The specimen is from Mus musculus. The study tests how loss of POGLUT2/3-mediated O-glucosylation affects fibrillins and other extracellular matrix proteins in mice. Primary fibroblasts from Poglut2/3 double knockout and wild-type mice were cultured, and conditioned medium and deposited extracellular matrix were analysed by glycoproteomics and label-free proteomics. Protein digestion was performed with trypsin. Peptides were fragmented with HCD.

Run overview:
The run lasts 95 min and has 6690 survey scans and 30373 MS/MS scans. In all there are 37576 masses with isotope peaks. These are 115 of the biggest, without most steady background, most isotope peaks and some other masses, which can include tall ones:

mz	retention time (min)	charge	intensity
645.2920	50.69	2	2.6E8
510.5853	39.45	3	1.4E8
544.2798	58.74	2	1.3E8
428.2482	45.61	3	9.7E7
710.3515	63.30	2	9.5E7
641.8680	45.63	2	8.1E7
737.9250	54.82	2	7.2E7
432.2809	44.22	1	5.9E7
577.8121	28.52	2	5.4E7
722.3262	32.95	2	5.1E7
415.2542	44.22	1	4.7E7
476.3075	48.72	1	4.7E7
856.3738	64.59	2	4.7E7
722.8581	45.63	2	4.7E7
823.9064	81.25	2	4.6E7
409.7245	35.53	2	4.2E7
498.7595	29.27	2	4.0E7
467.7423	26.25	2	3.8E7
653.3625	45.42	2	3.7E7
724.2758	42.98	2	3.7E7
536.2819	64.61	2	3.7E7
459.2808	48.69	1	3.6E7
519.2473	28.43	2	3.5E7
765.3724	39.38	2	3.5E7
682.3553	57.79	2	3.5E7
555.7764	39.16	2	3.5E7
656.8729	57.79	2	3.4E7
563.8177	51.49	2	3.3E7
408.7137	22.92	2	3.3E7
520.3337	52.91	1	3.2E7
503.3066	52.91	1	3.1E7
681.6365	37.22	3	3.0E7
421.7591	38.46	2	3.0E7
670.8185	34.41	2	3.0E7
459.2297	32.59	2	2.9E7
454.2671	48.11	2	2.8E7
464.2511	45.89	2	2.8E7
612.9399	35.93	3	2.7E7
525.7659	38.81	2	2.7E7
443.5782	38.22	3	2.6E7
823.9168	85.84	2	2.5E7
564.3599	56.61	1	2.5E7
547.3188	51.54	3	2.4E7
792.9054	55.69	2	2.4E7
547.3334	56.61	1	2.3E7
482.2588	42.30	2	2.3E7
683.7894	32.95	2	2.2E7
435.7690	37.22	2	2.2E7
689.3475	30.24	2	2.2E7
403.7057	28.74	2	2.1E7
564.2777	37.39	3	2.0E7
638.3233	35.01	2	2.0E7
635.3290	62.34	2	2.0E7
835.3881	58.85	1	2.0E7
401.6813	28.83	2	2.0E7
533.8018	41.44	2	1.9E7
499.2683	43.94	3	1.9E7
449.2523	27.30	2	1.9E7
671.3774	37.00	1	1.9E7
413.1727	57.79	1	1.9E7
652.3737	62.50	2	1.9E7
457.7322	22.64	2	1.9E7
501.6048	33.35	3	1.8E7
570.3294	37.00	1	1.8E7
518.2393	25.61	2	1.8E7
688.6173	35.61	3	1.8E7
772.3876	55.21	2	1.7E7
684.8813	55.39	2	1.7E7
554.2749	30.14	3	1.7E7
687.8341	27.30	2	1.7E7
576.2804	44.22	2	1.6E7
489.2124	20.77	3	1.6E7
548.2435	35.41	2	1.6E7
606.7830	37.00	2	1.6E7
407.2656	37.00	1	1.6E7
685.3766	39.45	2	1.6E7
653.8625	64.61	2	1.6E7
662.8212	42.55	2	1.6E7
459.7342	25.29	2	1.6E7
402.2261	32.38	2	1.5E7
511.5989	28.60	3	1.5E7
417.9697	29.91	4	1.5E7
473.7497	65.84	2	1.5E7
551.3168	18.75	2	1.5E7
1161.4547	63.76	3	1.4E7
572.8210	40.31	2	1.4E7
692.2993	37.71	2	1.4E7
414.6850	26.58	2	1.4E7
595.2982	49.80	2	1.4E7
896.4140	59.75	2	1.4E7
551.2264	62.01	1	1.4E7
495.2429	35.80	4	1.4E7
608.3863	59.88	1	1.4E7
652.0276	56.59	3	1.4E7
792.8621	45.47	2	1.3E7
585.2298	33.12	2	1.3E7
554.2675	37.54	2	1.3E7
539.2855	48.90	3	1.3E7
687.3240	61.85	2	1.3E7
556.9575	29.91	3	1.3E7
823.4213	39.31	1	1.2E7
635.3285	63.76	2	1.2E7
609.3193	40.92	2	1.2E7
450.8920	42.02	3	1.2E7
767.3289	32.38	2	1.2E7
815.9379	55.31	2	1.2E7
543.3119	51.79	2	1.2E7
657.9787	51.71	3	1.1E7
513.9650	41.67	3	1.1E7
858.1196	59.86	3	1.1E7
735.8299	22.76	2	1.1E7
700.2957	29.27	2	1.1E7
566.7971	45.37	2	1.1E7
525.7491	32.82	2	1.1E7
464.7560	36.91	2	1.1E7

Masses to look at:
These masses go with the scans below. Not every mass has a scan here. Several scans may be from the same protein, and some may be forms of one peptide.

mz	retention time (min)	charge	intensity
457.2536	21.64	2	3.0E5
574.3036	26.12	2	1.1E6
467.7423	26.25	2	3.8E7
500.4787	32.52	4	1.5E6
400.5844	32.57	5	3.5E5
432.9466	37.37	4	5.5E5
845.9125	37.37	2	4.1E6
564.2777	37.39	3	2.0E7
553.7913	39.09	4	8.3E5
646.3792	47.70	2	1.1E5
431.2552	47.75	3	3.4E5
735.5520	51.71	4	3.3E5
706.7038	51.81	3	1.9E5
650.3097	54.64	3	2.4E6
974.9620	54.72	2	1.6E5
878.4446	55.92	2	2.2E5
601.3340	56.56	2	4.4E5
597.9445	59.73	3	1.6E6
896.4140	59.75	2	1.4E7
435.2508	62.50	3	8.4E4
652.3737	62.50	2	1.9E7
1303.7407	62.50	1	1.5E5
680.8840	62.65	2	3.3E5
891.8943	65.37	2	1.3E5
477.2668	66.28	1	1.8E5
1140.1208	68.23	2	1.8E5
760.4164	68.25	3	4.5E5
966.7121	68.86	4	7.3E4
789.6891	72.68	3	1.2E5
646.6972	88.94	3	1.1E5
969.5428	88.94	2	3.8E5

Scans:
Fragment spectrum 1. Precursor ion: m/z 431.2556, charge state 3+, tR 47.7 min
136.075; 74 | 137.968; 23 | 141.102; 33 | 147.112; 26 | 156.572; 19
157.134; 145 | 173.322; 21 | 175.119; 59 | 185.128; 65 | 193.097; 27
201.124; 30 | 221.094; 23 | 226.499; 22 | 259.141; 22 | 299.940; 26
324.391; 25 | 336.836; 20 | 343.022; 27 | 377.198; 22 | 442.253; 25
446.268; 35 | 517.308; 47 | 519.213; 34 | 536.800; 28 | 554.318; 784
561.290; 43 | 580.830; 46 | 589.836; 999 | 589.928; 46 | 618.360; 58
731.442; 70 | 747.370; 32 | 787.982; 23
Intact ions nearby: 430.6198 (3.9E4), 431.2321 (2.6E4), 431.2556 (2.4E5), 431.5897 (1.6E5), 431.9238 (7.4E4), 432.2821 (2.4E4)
Likeliest peptide: IAGYRLTAGLTR
Match confidence: confident, 99%
Alternative assignments: none close
Fragment assignments: y1+ +R at 175.119, y4+ +GLT at 446.268, y5+ +A at 517.308, y6+ +T at 618.360, y7+ +L at 731.442, y10++ +GYR at 554.318, y11++ +A at 589.836, b2+ +IA at 185.128, y2-NH3+ at 259.141, y11-H2O++ at 580.830, a2+ at 157.134, GY-CO internal at 193.097, GY internal at 221.094, imm. Y at 136.075

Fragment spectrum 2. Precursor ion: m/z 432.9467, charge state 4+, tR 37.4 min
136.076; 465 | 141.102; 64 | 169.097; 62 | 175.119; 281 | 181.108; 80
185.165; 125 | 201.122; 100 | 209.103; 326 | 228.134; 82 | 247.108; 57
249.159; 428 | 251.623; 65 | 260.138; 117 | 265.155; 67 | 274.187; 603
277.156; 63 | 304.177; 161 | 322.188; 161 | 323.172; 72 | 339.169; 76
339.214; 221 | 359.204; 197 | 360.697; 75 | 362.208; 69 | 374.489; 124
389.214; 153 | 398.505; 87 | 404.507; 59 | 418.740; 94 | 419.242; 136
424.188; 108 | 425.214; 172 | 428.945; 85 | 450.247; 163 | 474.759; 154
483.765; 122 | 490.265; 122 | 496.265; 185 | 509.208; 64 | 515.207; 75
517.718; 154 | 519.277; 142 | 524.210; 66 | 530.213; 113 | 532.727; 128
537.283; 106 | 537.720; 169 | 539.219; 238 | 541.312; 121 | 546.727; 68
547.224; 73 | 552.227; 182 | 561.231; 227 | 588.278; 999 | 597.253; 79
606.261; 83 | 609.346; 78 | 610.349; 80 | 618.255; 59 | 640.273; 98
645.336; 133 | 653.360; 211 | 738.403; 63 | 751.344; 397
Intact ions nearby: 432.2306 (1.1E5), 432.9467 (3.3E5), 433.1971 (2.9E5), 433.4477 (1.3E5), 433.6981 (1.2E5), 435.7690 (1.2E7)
Likeliest peptide: no peptide assigned

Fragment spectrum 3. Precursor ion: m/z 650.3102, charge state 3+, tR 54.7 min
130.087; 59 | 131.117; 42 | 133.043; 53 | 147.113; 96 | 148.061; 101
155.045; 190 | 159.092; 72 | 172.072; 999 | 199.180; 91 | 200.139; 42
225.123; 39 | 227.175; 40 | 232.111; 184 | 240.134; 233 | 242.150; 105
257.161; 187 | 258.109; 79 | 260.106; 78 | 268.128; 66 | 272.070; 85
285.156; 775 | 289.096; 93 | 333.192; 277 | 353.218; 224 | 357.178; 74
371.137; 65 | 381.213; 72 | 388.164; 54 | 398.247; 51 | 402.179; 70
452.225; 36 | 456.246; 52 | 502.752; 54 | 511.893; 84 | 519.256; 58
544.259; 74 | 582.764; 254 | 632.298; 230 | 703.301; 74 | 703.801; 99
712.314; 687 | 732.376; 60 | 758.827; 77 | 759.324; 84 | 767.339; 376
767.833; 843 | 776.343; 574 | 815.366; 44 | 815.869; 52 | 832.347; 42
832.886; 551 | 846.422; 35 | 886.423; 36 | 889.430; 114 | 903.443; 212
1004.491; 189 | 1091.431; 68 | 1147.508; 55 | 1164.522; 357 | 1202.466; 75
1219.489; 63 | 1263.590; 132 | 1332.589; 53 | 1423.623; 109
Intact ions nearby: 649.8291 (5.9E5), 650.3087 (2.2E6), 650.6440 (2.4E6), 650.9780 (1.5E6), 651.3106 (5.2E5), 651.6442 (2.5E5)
Likeliest peptide: GNLLQC(cam)VC(cam)TGNGRGEWK
Match confidence: confident, 99%
Alternative assignments: none close
Fragment assignments: y1+ +K at 147.113, y2+ +W at 333.192, y4+ +GE at 519.256, y6+ +GR at 732.376, y7+ +N at 846.422, y8+ +G at 903.443, y8++ at 452.225, y9+ +T at 1004.491, y9++ at 502.752, y10+ +C(cam) at 1164.522, y10++ at 582.764, y11+ +V at 1263.590, y11++ at 632.298, y12+ +C(cam) at 1423.623, y12++ at 712.314, y13++ +Q at 776.343, y14++ +L at 832.886, y15++ +L at 889.430, b2+ +GN at 172.072, b3+ +L at 285.156, y1-NH3+ at 130.087, y8-NH3+ at 886.423, y12-NH3++ at 703.801, y13-H2O++ at 767.339, y13-NH3++ at 767.833, b2-NH3+ at 155.045, b3-NH3+ at 268.128, b4-NH3+ at 381.213, a3+ at 257.161, LL-CO internal at 199.180, LL internal at 227.175, C(cam)V-CO internal at 232.111, LQ internal at 242.150, C(cam)V internal at 260.106, QC(cam) internal at 289.096, QC(cam)V internal at 388.164, LQC(cam) internal at 402.179, imm. C(cam) at 133.043, imm. W at 159.092

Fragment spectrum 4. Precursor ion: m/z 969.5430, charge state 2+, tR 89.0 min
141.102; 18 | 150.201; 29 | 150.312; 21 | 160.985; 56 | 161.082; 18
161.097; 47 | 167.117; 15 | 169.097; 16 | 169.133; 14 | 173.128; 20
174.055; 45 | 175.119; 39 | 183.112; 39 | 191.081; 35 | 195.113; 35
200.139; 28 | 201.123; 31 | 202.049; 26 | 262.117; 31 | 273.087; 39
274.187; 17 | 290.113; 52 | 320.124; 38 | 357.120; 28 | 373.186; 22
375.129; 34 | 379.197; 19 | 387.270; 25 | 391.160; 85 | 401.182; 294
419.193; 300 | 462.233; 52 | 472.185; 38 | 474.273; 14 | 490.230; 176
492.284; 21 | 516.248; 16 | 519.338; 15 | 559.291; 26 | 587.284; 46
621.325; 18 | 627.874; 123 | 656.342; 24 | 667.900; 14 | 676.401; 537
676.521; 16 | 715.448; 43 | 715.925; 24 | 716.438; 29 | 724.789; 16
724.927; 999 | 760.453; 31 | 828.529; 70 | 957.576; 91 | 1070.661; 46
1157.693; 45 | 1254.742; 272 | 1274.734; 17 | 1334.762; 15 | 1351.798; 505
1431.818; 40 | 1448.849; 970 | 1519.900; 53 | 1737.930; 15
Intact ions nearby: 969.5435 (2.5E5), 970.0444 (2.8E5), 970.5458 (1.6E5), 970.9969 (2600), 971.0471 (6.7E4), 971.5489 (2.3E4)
Likeliest peptide: VTW(diox)APPPSIELTNLLVR
Match confidence: probable, 90%
Alternative assignments: none close
Fragment assignments: y1+ +R at 175.119, y2+ +V at 274.187, y3+ +L at 387.270, y6+ +TNL at 715.448, y7+ +L at 828.529, y8+ +E at 957.576, y9+ +I at 1070.661, y10+ +S at 1157.693, y11+ +P at 1254.742, y11++ at 627.874, y12+ +P at 1351.798, y12++ at 676.401, y13+ +P at 1448.849, y13++ at 724.927, y14+ +A at 1519.900, y14++ at 760.453, b2+ +VT at 201.123, b3+ +W(diox) at 419.193, b4+ +A at 490.230, b5+ +P at 587.284, y12-NH3+ at 1334.762, y13-NH3+ at 1431.818, y13-H2O++ at 715.925, b2-H2O+ at 183.112, b3-H2O+ at 401.182, a2+ at 173.128, a4+ at 462.233, a5+ at 559.291, AP-CO internal at 141.102, PP-CO internal at 167.117, AP internal at 169.097, PP internal at 195.113, W(diox)A-CO internal at 262.117, W(diox)A internal at 290.113, TW(diox) internal at 320.124, PPPS internal at 379.197, TW(diox)A internal at 391.160, PPPSI internal at 492.284, PPPSIE internal at 621.325

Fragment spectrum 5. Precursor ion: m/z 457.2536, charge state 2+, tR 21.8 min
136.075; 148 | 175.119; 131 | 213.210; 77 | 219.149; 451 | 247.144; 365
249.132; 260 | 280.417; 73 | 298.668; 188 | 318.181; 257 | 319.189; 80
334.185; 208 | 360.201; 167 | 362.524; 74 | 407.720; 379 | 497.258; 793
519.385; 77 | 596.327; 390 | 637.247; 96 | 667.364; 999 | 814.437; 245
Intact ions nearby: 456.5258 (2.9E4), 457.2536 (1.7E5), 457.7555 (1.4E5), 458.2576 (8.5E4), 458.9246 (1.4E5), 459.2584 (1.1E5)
Likeliest peptide: VFAVHQGR
Match confidence: confident, 99%
Alternative assignments: none close
Fragment assignments: y1+ +R at 175.119, y3+ +QG at 360.201, y4+ +H at 497.258, y4++ at 249.132, y5+ +V at 596.327, y5++ at 298.668, y6+ +A at 667.364, y6++ at 334.185, y7+ +F at 814.437, y7++ at 407.720, b2+ +VF at 247.144, b3+ +A at 318.181, a2+ at 219.149

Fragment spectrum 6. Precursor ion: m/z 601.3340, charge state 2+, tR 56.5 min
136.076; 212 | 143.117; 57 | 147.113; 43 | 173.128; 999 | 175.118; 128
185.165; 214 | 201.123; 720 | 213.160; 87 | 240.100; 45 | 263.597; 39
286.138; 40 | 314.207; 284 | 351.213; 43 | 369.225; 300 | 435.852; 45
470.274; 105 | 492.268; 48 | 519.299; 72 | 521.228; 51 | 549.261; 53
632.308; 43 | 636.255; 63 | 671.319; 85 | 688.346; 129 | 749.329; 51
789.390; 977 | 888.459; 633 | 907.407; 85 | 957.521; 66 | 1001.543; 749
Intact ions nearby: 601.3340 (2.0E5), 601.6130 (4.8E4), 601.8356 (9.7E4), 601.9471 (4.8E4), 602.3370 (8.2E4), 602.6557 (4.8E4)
Likeliest peptide: TVLVTW(diox)TPPR
Match confidence: probable, 90%
Alternative assignments: none close
Fragment assignments: y1+ +R at 175.118, y3+ +PP at 369.225, y4+ +T at 470.274, y5+ +W(diox) at 688.346, y6+ +T at 789.390, y7+ +V at 888.459, y8+ +L at 1001.543, b2+ +TV at 201.123, b3+ +L at 314.207, y3-H2O+ at 351.213, y5-NH3+ at 671.319, y8-H2O++ at 492.268, a2+ at 173.128, VL-CO internal at 185.165, VL internal at 213.160

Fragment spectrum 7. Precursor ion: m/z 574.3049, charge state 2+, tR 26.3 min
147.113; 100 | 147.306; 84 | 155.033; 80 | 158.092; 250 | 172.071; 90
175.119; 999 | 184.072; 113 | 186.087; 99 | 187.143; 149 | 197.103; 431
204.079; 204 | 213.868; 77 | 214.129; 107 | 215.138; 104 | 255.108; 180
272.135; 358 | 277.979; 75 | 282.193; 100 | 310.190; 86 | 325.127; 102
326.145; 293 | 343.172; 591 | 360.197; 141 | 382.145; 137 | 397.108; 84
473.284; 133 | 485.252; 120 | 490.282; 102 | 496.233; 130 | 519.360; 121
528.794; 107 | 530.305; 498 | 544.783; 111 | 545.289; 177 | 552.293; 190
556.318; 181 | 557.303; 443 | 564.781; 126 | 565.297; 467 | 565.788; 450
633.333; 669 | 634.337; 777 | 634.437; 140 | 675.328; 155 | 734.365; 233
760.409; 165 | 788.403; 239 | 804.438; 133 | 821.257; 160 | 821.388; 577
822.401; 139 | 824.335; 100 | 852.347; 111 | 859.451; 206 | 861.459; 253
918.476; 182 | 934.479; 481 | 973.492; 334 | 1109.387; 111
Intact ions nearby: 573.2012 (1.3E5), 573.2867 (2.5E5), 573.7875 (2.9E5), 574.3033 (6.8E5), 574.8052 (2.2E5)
Likeliest peptide: GRISC(cam)TIANR
Match confidence: confident, 99%
Alternative assignments: none close
Fragment assignments: y1+ +R at 175.119, y3+ +AN at 360.197, y4+ +I at 473.284, y6+ +C(cam)T at 734.365, y7+ +S at 821.388, y8+ +I at 934.479, b2+ +GR at 214.129, b6+ at 675.328, b7+ +I at 788.403, b8+ +A at 859.451, b9+ +N at 973.492, y1-NH3+ at 158.092, y2-NH3+ at 272.135, y3-NH3+ at 343.172, y5-H2O+ at 556.318, y5-NH3+ at 557.303, b2-NH3+ at 197.103, b3-NH3+ at 310.190, precursor-H2O++ at 565.297, precursor-NH3++ at 565.788, AN internal at 186.087, TI-CO internal at 187.143, TI internal at 215.138

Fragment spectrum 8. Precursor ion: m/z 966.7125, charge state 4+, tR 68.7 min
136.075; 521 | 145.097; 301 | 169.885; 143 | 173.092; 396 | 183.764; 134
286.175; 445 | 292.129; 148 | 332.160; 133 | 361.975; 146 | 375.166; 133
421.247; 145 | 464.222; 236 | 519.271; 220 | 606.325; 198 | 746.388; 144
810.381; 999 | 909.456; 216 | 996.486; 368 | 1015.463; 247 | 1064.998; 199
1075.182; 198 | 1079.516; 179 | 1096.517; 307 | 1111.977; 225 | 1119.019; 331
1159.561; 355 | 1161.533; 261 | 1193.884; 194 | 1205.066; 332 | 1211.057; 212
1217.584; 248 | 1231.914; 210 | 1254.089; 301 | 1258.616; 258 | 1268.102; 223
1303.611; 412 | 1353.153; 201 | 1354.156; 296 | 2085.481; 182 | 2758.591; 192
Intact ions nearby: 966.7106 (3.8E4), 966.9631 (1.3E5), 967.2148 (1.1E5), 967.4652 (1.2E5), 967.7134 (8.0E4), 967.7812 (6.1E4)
Likeliest peptide: TAIYQPQTHPQPAPYGHC(cam)VTDSGVVYSVGM(ox)QW(diox)LK
Match confidence: unlikely, 35%
Alternative assignments: none of these, likely, 65%
Fragment assignments: y4+ at 606.325, y6+ +GM(ox) at 810.381, y7+ +V at 909.456, y8+ +S at 996.486, y9+ +Y at 1159.561, y10+ +V at 1258.616, y29+++ at 1096.517, b2+ +TA at 173.092, b3+ +I at 286.175, b23++ at 1254.089, b24++ +V at 1303.611, b25++ +V at 1353.153, y6-CH4SO+ at 746.388, b18-H2O++ at 1015.463, b19-H2O++ at 1064.998, a2+ at 145.097, YQ internal at 292.129, W(diox)L internal at 332.160, imm. Y at 136.075

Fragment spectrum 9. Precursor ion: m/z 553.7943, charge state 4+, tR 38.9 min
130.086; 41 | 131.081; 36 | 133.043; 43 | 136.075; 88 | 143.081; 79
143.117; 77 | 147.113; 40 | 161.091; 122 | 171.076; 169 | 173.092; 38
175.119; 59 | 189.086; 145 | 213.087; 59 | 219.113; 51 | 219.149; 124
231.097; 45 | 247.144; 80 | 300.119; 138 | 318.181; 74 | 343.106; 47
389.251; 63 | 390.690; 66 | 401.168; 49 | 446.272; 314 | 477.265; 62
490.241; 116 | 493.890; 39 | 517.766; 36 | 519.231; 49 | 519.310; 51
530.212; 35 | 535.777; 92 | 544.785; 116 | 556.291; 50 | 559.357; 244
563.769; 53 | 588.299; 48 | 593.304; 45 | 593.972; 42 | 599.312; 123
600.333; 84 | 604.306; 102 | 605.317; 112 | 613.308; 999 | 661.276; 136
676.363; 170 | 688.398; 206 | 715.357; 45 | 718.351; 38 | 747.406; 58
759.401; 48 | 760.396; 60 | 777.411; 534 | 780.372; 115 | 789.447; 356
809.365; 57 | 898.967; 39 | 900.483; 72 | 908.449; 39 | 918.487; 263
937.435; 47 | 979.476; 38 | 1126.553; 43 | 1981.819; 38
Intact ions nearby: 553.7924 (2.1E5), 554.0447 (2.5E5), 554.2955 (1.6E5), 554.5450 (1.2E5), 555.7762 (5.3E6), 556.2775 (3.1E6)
Likeliest peptide: VFAVHQGRESNPLTAQQTTK
Match confidence: confident, 99%
Alternative assignments: none close
Fragment assignments: y1+ +K at 147.113, y4+ +QTT at 477.265, y6+ +AQ at 676.363, y7+ +T at 777.411, y16+++ at 599.312, b2+ +VF at 247.144, b3+ +A at 318.181, b10++ at 556.291, b11++ +N at 613.308, y1-NH3+ at 130.086, y5-NH3+ at 588.299, y7-H2O+ at 759.401, b11-H2O++ at 604.306, a2+ at 219.149

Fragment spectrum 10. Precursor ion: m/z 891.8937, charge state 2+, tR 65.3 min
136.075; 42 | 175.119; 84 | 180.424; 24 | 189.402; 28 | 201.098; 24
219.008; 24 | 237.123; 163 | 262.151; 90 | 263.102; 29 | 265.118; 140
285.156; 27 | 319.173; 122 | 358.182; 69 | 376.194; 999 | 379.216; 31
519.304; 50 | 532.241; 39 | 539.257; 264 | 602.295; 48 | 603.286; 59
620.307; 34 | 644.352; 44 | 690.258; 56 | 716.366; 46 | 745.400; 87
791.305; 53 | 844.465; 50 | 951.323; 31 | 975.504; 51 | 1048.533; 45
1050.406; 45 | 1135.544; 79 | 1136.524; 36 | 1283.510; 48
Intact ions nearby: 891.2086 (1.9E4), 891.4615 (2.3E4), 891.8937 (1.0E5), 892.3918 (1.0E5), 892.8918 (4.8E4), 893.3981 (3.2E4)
Likeliest peptide: TYLGNALVC(cam)TC(triox)YGGSR
Match confidence: probable, 90%
Alternative assignments: none close
Fragment assignments: y1+ +R at 175.119, y2+ +S at 262.151, y3+ +G at 319.173, y4+ +G at 376.194, y5+ +Y at 539.257, y6+ +C(triox) at 690.258, y7+ +T at 791.305, y8+ +C(cam) at 951.323, y9+ +V at 1050.406, b2+ +TY at 265.118, b6+ at 620.307, y4-H2O+ at 358.182, b5-NH3+ at 532.241, b6-H2O+ at 602.295, b6-NH3+ at 603.286, b7-NH3+ at 716.366, a2+ at 237.123, LGN internal at 285.156, imm. Y at 136.075

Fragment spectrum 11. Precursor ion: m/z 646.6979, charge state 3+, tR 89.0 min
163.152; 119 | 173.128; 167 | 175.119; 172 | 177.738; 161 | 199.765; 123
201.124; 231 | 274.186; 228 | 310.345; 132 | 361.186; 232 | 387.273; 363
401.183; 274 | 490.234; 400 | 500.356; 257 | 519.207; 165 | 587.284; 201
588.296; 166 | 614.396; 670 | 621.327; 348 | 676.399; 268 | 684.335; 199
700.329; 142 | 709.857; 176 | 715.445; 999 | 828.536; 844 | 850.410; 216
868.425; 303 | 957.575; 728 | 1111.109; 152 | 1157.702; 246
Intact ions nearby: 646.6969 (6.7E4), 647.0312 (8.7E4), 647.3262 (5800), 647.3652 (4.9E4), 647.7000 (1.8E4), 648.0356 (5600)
The same neutral mass as scan 4, in a different charge state and at about the same time. The peaks in common include that scan's y1+, y2+, y3+, y6+, y7+, y8+, y10+ and y12++.
Likeliest peptide: VTW(diox)APPPSIELTNLLVR
Match confidence: probable, 90%
Alternative assignments: none close
Fragment assignments: y1+ +R at 175.119, y2+ +V at 274.186, y3+ +L at 387.273, y4+ +L at 500.356, y5+ +N at 614.396, y6+ +T at 715.445, y7+ +L at 828.536, y8+ +E at 957.575, y10+ +SI at 1157.702, y12++ +PP at 676.399, b2+ +VT at 201.124, b4+ +W(diox)A at 490.234, b5+ +P at 587.284, b6+ +P at 684.335, b8+ +PS at 868.425, b3-H2O+ at 401.183, b8-H2O+ at 850.410, a2+ at 173.128, PPPSIE internal at 621.327

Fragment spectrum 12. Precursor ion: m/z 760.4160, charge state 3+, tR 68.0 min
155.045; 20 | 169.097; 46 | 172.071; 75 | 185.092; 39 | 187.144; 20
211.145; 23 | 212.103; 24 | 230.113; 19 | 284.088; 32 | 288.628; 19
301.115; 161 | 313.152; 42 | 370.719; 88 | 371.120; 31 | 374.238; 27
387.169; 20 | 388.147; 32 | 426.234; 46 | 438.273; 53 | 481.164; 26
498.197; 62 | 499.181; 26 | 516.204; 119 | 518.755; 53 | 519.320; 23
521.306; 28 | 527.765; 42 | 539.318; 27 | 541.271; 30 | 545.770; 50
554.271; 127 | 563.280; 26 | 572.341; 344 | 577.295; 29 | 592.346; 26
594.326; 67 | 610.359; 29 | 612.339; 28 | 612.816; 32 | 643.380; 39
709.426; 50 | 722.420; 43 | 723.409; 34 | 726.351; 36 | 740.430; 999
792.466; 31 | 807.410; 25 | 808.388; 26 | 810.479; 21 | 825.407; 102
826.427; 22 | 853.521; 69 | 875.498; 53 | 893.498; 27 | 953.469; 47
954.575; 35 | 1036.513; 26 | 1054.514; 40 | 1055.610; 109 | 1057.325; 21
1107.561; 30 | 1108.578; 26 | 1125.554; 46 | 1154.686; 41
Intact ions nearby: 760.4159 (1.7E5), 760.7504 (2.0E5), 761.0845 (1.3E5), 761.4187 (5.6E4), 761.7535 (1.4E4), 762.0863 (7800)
Likeliest peptide: NGESQPLVQTAVTTIPAPTNLK
Match confidence: confident, 99%
Alternative assignments: none close
Fragment assignments: y3+ +NLK at 374.238, y5+ +PT at 572.341, y6+ +A at 643.380, y7+ +P at 740.430, y7++ at 370.719, y8+ +I at 853.521, y9+ +T at 954.575, y10+ +T at 1055.610, y11+ +V at 1154.686, b2+ +NG at 172.071, b3+ +E at 301.115, b4+ +S at 388.147, b5+ +Q at 516.204, b7+ +PL at 726.351, b8+ +V at 825.407, b9+ +Q at 953.469, b10+ +T at 1054.514, b11+ +A at 1125.554, y7-H2O+ at 722.420, y7-NH3+ at 723.409, b2-NH3+ at 155.045, b3-NH3+ at 284.088, b4-NH3+ at 371.120, b5-H2O+ at 498.197, b5-NH3+ at 499.181, b8-H2O+ at 807.410, b8-NH3+ at 808.388, b10-H2O+ at 1036.513, b11-H2O+ at 1107.561, PA internal at 169.097, PL internal at 211.145, QT-H2O internal at 212.103, QT internal at 230.113, SQP internal at 313.152, SQPL internal at 426.234, QPLV internal at 438.273, PLVQT internal at 539.318, PAPTNL internal at 594.326, PLVQTA internal at 610.359

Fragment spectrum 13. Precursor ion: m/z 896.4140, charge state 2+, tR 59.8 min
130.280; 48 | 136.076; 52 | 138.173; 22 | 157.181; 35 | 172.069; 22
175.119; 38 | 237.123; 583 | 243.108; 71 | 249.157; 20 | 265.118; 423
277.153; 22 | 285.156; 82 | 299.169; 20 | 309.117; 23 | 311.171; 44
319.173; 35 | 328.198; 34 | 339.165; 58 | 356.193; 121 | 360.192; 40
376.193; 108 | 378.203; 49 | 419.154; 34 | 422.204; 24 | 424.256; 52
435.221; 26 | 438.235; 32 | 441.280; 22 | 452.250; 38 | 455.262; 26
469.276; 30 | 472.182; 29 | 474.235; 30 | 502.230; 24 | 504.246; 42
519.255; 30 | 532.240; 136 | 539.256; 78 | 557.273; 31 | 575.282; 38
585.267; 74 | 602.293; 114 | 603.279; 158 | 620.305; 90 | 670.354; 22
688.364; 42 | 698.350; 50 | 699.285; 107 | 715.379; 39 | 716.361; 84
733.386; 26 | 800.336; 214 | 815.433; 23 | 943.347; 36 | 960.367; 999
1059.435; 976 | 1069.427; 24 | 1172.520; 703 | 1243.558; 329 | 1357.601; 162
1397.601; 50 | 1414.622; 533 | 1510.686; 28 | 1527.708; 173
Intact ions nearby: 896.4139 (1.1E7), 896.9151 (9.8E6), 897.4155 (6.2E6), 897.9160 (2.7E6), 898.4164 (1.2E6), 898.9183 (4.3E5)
Relative to scan 10, this peptide measures about 9.04 Da heavier. Shared peaks include that scan's b2+, b6+, y1+, y3+, y4+ and y5+. Moved by the same mass: that scan's y6+ to 699.285, y7+ to 800.336, y8+ to 960.367, y9+ to 1059.435.
Likeliest peptide: TYLGNALVC(cam)TC(cam)YGGSR
Match confidence: confident, 99%
Alternative assignments: none close
Fragment assignments: y1+ +R at 175.119, y3+ +GS at 319.173, y4+ +G at 376.193, y5+ +Y at 539.256, y6+ +C(cam) at 699.285, y7+ +T at 800.336, y8+ +C(cam) at 960.367, y9+ +V at 1059.435, y10+ +L at 1172.520, y11+ +A at 1243.558, y12+ +N at 1357.601, y13+ +G at 1414.622, y14+ +L at 1527.708, b2+ +TY at 265.118, b3+ +L at 378.203, b4+ +G at 435.221, b6+ +NA at 620.305, b7+ +L at 733.386, y8-NH3+ at 943.347, y13-NH3+ at 1397.601, y14-NH3+ at 1510.686, b3-H2O+ at 360.192, b5-NH3+ at 532.240, b6-H2O+ at 602.293, b6-NH3+ at 603.279, b7-H2O+ at 715.379, b7-NH3+ at 716.361, b8-NH3+ at 815.433, a2+ at 237.123, GNA internal at 243.108, YL internal at 277.153, LGN internal at 285.156, NAL internal at 299.169, LGNA internal at 356.193, LVC(cam)T internal at 474.235, imm. Y at 136.076

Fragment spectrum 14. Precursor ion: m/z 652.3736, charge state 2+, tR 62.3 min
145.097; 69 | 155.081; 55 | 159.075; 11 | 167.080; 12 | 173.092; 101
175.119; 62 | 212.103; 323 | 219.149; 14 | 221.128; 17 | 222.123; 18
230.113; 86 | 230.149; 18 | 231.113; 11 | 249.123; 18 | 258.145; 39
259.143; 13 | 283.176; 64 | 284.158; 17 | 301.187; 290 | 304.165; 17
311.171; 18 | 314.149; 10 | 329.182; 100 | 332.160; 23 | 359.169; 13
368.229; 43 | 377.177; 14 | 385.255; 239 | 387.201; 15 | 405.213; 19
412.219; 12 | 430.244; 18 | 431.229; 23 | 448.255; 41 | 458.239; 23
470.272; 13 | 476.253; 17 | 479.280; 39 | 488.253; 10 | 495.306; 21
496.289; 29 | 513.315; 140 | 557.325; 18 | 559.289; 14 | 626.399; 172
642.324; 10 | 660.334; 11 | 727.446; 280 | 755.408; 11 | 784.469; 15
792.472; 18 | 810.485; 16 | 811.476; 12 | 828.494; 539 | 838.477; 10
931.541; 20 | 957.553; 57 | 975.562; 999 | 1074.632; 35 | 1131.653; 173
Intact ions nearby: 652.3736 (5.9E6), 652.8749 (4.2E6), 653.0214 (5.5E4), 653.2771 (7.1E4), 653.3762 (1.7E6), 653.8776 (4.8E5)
Likeliest peptide: ATGVFTTLQPLR
Match confidence: confident, 99%
Alternative assignments: none close
Fragment assignments: y1+ +R at 175.119, y3+ +PL at 385.255, y4+ +Q at 513.315, y5+ +L at 626.399, y6+ +T at 727.446, y7+ +T at 828.494, y8+ +F at 975.562, y9+ +V at 1074.632, y10+ +G at 1131.653, b2+ +AT at 173.092, b3+ +G at 230.113, b4+ +V at 329.182, b5+ +F at 476.253, y3-NH3+ at 368.229, y4-H2O+ at 495.306, y4-NH3+ at 496.289, y7-H2O+ at 810.485, y8-H2O+ at 957.553, y8-H2O++ at 479.280, y10-H2O++ at 557.325, b2-H2O+ at 155.081, b3-H2O+ at 212.103, b4-H2O+ at 311.171, b5-H2O+ at 458.239, b6-H2O+ at 559.289, b7-H2O+ at 660.334, a2+ at 145.097, a4+ at 301.187, a5+ at 448.255, TG internal at 159.075, FT-CO internal at 221.128, FT-H2O internal at 231.113, FT internal at 249.123, TGV internal at 258.145, GVF internal at 304.165, TGVF internal at 405.213

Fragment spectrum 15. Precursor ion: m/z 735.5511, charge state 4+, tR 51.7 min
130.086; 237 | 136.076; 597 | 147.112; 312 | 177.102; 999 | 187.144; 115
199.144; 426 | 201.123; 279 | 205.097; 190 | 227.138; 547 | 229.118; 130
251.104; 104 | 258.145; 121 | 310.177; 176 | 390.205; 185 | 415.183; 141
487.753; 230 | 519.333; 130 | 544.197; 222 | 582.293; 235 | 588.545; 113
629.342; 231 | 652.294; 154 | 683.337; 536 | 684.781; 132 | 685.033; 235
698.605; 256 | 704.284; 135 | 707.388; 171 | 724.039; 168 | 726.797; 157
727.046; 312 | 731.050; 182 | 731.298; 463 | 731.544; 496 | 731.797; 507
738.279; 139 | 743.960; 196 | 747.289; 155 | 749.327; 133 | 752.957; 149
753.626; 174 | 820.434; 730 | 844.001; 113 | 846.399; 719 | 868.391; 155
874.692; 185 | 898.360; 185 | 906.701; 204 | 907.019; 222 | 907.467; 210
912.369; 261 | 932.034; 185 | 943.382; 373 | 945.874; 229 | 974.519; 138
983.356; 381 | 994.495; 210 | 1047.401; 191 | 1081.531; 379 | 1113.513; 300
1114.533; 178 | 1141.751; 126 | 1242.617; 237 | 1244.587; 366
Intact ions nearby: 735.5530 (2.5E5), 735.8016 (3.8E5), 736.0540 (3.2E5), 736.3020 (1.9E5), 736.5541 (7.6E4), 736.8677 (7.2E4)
Likeliest peptide: GFNC(cam)ESKPEPEETC(cam)FDKYTGNTYK with a calcium ion in place of two protons (+37.947 Da); the site is not settled
Match confidence: possible, 40%
Alternative assignments: none of these, possible, 60%
Fragment assignments: y1+ +K at 147.112, y2+ +Y at 310.177, y5+ +GNT at 582.293, y6+ +T at 683.337, y7+ +Y at 846.399, y8++ +K at 487.753, y12++ at 749.327, y15++ +PE(ca)E at 945.874, y22+++ at 912.369, b2+ +GF at 205.097, b16++ at 983.356, b17++ +K at 1047.401, b17+++ at 698.605, b18+++ +Y at 752.957, y1-NH3+ at 130.086, y7-NH3++ at 415.183, a2+ at 177.102, precursor-H2O++++ at 731.050, precursor-NH3++++ at 731.298, imm. Y at 136.076, precursor-NH3++++ isotope at 731.544, precursor-NH3++++ 2nd isotope at 731.797

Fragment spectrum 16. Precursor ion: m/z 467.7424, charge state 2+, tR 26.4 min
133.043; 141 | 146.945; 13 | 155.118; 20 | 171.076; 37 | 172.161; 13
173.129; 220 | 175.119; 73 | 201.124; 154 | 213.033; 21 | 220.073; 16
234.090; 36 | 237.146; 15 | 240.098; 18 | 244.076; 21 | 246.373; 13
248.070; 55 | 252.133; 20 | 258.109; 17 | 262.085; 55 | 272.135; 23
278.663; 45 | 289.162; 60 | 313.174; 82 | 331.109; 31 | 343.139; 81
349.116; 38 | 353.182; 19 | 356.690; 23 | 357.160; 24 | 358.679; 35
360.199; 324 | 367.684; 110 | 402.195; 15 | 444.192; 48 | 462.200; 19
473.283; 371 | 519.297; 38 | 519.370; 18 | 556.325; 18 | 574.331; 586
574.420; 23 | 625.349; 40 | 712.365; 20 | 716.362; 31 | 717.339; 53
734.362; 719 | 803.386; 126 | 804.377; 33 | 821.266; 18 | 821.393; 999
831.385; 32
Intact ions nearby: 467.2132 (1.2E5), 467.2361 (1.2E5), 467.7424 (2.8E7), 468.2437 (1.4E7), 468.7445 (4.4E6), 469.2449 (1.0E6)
Against scan 7, this peptide measures about 213.12 Da lighter. Recurring here: that scan's y1+, y3+, y4+, y6+ and y7+. Shifted by that mass: that scan's b6+ to 462.200 (b4+ here).
Likeliest peptide: ISC(cam)TIANR
Match confidence: confident, 99%
Alternative assignments: none close
Fragment assignments: y1+ +R at 175.119, y2+ +N at 289.162, y3+ +A at 360.199, y4+ +I at 473.283, y4++ at 237.146, y5+ +T at 574.331, y6+ +C(cam) at 734.362, y6++ at 367.684, y7+ +S at 821.393, b2+ +IS at 201.124, b4+ +C(cam)T at 462.200, y2-NH3+ at 272.135, y5-H2O+ at 556.325, y5-H2O++ at 278.663, y6-NH3+ at 717.339, y6-H2O++ at 358.679, y7-H2O+ at 803.386, y7-H2O++ at 402.195, b4-H2O+ at 444.192, a2+ at 173.129, SC(cam)-CO internal at 220.073, C(cam)T-CO internal at 234.090, C(cam)T-H2O internal at 244.076, SC(cam) internal at 248.070, C(cam)T internal at 262.085, SC(cam)T-H2O internal at 331.109, SC(cam)T internal at 349.116, imm. C(cam) at 133.043

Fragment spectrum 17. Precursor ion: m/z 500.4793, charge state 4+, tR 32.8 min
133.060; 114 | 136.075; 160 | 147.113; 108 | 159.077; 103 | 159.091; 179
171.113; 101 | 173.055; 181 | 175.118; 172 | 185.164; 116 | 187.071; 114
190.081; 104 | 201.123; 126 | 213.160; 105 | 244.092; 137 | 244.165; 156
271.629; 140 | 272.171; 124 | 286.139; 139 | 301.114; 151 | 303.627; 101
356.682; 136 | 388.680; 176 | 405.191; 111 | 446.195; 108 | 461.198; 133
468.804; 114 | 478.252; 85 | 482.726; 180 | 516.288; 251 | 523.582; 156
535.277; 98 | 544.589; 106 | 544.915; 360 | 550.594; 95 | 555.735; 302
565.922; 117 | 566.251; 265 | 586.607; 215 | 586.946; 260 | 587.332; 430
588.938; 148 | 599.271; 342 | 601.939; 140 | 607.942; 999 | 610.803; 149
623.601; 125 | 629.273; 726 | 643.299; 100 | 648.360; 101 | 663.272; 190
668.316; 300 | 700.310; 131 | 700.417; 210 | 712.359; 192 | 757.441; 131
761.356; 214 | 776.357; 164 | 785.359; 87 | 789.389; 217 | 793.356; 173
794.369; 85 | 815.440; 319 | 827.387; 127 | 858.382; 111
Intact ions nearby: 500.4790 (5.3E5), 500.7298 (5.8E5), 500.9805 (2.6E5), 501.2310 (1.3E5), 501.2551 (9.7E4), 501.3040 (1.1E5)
Likeliest peptide: IGDQWDKQHDLGHM(ox)M(ox)R
Match confidence: confident, 99%
Alternative assignments: none close
Fragment assignments: y1+ +R at 175.118, y4++ +HM(ox)M(ox) at 303.627, y5+ +G at 663.272, y6+ +L at 776.357, y6++ at 388.680, y7++ +D at 446.195, y11++ at 700.310, y12++ +W at 793.356, y15+++ +GDQ at 629.273, b2+ +IG at 171.113, b3+ +D at 286.139, y3-CH4SO+ at 405.191, y4-CH4SO++ at 271.629, y5-CH4SO+ at 599.271, y6-CH4SO+ at 712.359, y6-CH4SO++ at 356.682, y7-CH4SO+ at 827.387, y11-CH4SO++ at 668.316, y12-CH4SO++ at 761.356, imm. W at 159.091

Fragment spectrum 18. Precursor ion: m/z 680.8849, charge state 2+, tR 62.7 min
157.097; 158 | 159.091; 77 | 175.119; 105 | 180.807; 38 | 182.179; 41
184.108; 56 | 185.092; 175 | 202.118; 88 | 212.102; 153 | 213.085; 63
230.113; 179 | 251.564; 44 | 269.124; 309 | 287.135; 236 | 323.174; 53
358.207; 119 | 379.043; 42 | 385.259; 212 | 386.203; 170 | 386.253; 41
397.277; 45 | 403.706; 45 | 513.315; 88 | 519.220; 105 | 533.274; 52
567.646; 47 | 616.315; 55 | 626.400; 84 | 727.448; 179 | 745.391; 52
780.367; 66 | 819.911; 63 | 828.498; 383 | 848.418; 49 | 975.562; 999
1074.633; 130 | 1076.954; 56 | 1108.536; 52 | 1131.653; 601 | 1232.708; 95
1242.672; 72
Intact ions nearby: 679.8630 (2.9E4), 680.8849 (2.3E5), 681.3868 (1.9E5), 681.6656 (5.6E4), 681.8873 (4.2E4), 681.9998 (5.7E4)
Compared with scan 14, this peptide measures about 57.02 Da heavier. The peaks in common include that scan's y3+, y4+, y5+, y6+, y7+, y8+, y9+ and y10+. Moved by the same mass: scan 14's b2+ to 230.113, b3+ to 287.135, b4+ to 386.203, b5+ to 533.274.
Likeliest peptide: (cam)-ATGVFTTLQPLR
Match confidence: probable, 85%
Alternative assignments: none of these, unlikely, 15%
Fragment assignments: y1+ +R at 175.119, y3+ +PL at 385.259, y4+ +Q at 513.315, y5+ +L at 626.400, y6+ +T at 727.448, y7+ +T at 828.498, y8+ +F at 975.562, y9+ +V at 1074.633, y10+ +G at 1131.653, y11+ +T at 1232.708, b2+ +(cam)-AT at 230.113, b3+ +G at 287.135, b4+ +V at 386.203, b5+ +F at 533.274, b2-H2O+ at 212.102, b3-H2O+ at 269.124, b6-H2O+ at 616.315, a2+ at 202.118, a4+ at 358.207, GV internal at 157.097

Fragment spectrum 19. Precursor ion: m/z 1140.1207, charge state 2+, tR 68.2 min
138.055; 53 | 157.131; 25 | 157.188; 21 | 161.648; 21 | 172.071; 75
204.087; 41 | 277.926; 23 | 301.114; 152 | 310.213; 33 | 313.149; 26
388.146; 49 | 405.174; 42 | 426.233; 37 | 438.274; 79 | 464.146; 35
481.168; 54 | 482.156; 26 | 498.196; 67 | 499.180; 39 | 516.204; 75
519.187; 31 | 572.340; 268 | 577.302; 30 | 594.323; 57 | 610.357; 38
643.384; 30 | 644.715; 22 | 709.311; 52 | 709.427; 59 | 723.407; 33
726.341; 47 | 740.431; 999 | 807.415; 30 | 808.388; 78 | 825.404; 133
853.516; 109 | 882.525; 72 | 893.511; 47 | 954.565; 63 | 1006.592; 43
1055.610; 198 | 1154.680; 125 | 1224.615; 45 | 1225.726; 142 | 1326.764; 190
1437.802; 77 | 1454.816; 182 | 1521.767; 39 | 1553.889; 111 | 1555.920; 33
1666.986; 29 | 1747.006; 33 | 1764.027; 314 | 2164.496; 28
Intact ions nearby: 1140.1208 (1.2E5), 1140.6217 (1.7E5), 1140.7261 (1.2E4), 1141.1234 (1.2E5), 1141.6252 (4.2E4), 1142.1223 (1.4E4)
Same neutral mass as scan 12, in a different charge state and at about the same time. The peaks in common include scan 12's b8+, y5+, y6+, y7+, y8+, y9+, y10+ and y11+.
Likeliest peptide: NGESQPLVQTAVTTIPAPTNLK
Match confidence: confident, 99%
Alternative assignments: none close
Fragment assignments: y5+ at 572.340, y6+ +A at 643.384, y7+ +P at 740.431, y8+ +I at 853.516, y9+ +T at 954.565, y10+ +T at 1055.610, y11+ +V at 1154.680, y12+ +A at 1225.726, y13+ +T at 1326.764, y14+ +Q at 1454.816, y15+ +V at 1553.889, y16+ +L at 1666.986, y17+ +P at 1764.027, y17++ at 882.525, b2+ +NG at 172.071, b3+ +E at 301.114, b4+ +S at 388.146, b5+ +Q at 516.204, b7+ +PL at 726.341, b8+ +V at 825.404, b12+ at 1224.615, y7-NH3+ at 723.407, y14-NH3+ at 1437.802, y17-NH3+ at 1747.006, b5-H2O+ at 498.196, b5-NH3+ at 499.180, b7-NH3+ at 709.311, b8-NH3+ at 808.388, PLV internal at 310.213, SQP internal at 313.149, SQPL internal at 426.233, QPLV internal at 438.274, PAPTNL internal at 594.323, PLVQTA internal at 610.357

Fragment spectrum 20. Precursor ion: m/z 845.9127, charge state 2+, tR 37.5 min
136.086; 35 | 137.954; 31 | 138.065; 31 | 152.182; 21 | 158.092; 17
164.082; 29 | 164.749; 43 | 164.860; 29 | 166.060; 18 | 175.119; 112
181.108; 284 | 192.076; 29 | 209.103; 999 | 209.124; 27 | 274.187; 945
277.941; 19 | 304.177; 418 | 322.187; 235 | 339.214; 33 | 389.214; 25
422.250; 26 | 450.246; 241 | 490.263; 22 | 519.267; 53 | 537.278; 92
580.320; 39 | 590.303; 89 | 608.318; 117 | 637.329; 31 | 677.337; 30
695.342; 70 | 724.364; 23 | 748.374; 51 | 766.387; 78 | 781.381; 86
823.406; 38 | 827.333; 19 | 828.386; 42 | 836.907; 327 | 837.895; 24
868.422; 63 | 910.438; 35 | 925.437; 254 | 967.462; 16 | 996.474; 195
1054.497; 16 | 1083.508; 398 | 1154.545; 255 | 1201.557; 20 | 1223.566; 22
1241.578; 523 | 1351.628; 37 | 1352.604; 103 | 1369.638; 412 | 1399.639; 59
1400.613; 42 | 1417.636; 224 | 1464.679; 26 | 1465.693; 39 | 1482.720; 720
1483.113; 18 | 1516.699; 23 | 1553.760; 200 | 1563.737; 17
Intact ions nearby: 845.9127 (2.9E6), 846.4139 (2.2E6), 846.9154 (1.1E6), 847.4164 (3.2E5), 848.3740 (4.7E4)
Likeliest peptide: HALQSASAGSGSFTDVR
Match confidence: confident, 99%
Alternative assignments: none close
Fragment assignments: y1+ +R at 175.119, y2+ +V at 274.187, y3+ +D at 389.214, y4+ +T at 490.263, y5+ +F at 637.329, y6+ +S at 724.364, y7+ +G at 781.381, y8+ +S at 868.422, y9+ +G at 925.437, y10+ +A at 996.474, y11+ +S at 1083.508, y12+ +A at 1154.545, y13+ +S at 1241.578, y14+ +Q at 1369.638, y15+ +L at 1482.720, y16+ +A at 1553.760, b2+ +HA at 209.103, b3+ +L at 322.187, b4+ +Q at 450.246, b5+ +S at 537.278, b6+ +A at 608.318, b7+ +S at 695.342, b8+ +A at 766.387, b9+ +G at 823.406, b10+ +S at 910.438, b11+ +G at 967.462, b12+ +S at 1054.497, b13+ +F at 1201.557, b15+ +TD at 1417.636, b16+ +V at 1516.699, y1-NH3+ at 158.092, y13-H2O+ at 1223.566, y14-H2O+ at 1351.628, y14-NH3+ at 1352.604, y15-NH3+ at 1465.693, b3-H2O+ at 304.177, b5-H2O+ at 519.267, b6-H2O+ at 590.303, b7-H2O+ at 677.337, b8-H2O+ at 748.374, b15-NH3+ at 1400.613, a2+ at 181.108, a4+ at 422.250, a6+ at 580.320, precursor-H2O++ at 836.907

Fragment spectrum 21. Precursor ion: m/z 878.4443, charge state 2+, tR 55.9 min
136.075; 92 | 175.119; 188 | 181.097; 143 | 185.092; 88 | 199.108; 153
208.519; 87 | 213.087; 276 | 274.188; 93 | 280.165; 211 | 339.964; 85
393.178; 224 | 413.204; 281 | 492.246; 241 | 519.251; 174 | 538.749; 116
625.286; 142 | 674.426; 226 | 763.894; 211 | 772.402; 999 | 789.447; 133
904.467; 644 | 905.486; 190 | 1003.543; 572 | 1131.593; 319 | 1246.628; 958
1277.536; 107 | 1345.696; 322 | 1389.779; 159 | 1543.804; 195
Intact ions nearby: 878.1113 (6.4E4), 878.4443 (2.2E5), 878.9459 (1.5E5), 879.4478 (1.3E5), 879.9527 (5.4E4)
Likeliest peptide: PDPTVDQVDDTSIVVR
Match confidence: confident, 99%
Alternative assignments: none close
Fragment assignments: y1+ +R at 175.119, y2+ +V at 274.188, y6+ at 674.426, y7+ +D at 789.447, y8+ +D at 904.467, y9+ +V at 1003.543, y10+ +Q at 1131.593, y11+ +D at 1246.628, y12+ +V at 1345.696, y14+ +PT at 1543.804, y14++ at 772.402, b2+ +PD at 213.087, b6+ at 625.286, y14-NH3++ at 763.894, b4-H2O+ at 393.178, b5-H2O+ at 492.246, a2+ at 185.092, PT-H2O internal at 181.097, PT internal at 199.108, DPTV internal at 413.204

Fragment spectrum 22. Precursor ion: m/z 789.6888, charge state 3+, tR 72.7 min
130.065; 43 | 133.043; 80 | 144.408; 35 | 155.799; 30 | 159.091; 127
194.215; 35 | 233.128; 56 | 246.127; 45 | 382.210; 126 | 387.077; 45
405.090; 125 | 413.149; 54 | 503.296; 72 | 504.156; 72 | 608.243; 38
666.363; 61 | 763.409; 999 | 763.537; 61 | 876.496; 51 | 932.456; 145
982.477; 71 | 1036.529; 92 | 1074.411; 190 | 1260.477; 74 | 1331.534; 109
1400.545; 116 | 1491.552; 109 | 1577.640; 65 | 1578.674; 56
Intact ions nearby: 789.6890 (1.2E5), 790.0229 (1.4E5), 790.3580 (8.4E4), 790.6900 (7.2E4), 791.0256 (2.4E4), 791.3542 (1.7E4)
Likeliest peptide: C(pyrocam)TC(cam)VGNGRGEWAC(cam)IPYSQLR
Match confidence: possible, 40%
Alternative assignments: none of these, possible, 60%
Fragment assignments: y4+ at 503.296, y5+ +Y at 666.363, y6+ +P at 763.409, y6++ at 382.210, y7+ +I at 876.496, y8+ +C(cam) at 1036.529, y16++ at 932.456, b3+ +C(pyrocam)TC(cam) at 405.090, b4+ +V at 504.156, b10+ at 1074.411, b11+ +W at 1260.477, b12+ +A at 1331.534, b13+ +C(cam) at 1491.552, b3-H2O+ at 387.077, imm. C(cam) at 133.043, imm. W at 159.091

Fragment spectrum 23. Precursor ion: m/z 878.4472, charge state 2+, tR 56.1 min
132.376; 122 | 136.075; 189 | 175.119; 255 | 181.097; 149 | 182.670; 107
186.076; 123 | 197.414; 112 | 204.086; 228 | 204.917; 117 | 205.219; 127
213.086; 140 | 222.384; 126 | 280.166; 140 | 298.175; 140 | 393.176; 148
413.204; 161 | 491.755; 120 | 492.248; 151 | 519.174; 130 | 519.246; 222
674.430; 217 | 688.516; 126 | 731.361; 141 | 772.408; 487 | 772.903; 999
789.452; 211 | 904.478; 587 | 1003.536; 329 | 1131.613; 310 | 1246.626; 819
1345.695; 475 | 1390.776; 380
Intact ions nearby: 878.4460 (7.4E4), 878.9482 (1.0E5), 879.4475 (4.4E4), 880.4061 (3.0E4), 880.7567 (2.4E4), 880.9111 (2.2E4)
The same precursor as scan 21 and at about the same time. Recurring here: that scan's y6+, y7+, y8+, y9+, y10+, y11+, y12+ and y14++.
Likeliest peptide: PDPTVDQVDDTSIVVR
Match confidence: confident, 99%
Alternative assignments: none close
Fragment assignments: y1+ +R at 175.119, y6+ at 674.430, y7+ +D at 789.452, y8+ +D at 904.478, y9+ +V at 1003.536, y10+ +Q at 1131.613, y11+ +D at 1246.626, y12+ +V at 1345.695, y14++ +PT at 772.408, b2+ +PD at 213.086, b4-H2O+ at 393.176, b5-H2O+ at 492.248, PTV-H2O internal at 280.166, PTV internal at 298.175, DPTV internal at 413.204

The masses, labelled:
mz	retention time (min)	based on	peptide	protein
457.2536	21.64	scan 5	VFAVHQGR	Fn1
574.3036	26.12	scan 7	GRISC(cam)TIANR	Fn1
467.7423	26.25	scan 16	ISC(cam)TIANR	Fn1
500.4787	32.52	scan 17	IGDQWDKQHDLGHM(ox)M(ox)R	Fn1
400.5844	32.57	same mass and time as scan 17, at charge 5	IGDQWDKQHDLGHM(ox)M(ox)R	Fn1
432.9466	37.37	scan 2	no label	-
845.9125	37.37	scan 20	HALQSASAGSGSFTDVR	Fn1
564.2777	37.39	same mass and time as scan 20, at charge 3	HALQSASAGSGSFTDVR	Fn1
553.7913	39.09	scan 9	VFAVHQGRESNPLTAQQTTK	Fn1
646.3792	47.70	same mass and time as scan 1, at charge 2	IAGYRLTAGLTR	Fn1
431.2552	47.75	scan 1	IAGYRLTAGLTR	Fn1
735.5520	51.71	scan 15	GFNC(cam)ESKPEPEETC(cam)FDKYTGNTYK with a calcium ion in place of two protons (+37.947 Da) (unlocalised) (only a guess)	Fn1, if the peptide is right
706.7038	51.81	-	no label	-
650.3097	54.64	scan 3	GNLLQC(cam)VC(cam)TGNGRGEWK	Fn1
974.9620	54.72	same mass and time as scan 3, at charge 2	GNLLQC(cam)VC(cam)TGNGRGEWK	Fn1
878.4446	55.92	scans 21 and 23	PDPTVDQVDDTSIVVR	Fn1
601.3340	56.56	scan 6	TVLVTW(diox)TPPR	Fn1
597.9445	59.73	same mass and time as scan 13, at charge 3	TYLGNALVC(cam)TC(cam)YGGSR	Fn1
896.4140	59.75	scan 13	TYLGNALVC(cam)TC(cam)YGGSR	Fn1
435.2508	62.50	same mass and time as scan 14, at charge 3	ATGVFTTLQPLR	Fn1
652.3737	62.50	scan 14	ATGVFTTLQPLR	Fn1
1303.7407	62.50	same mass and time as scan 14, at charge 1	ATGVFTTLQPLR	Fn1
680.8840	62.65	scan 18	(cam)-ATGVFTTLQPLR	Fn1
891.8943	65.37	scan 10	TYLGNALVC(cam)TC(triox)YGGSR	Fn1
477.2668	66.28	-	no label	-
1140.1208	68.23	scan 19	NGESQPLVQTAVTTIPAPTNLK	a variant or close relative of Fn1
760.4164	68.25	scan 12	NGESQPLVQTAVTTIPAPTNLK	a variant or close relative of Fn1
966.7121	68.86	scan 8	TAIYQPQTHPQPAPYGHC(cam)VTDSGVVYSVGM(ox)QW(diox)LK (only a guess)	Fn1, if the peptide is right
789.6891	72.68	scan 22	C(pyrocam)TC(cam)VGNGRGEWAC(cam)IPYSQLR (only a guess)	Fn1, if the peptide is right
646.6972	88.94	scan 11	VTW(diox)APPPSIELTNLLVR	Fn1
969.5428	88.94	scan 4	VTW(diox)APPPSIELTNLLVR	Fn1

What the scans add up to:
- Scans 1, 3, 4, 5, 6, 7, 9, 10, 11, 12, 13, 14, 16, 17, 18, 19, 20, 21 and 23: 14 peptides of Fibronectin (Fn1, P11276) or of its close relatives. Scans 8, 15 and 22 may belong here too.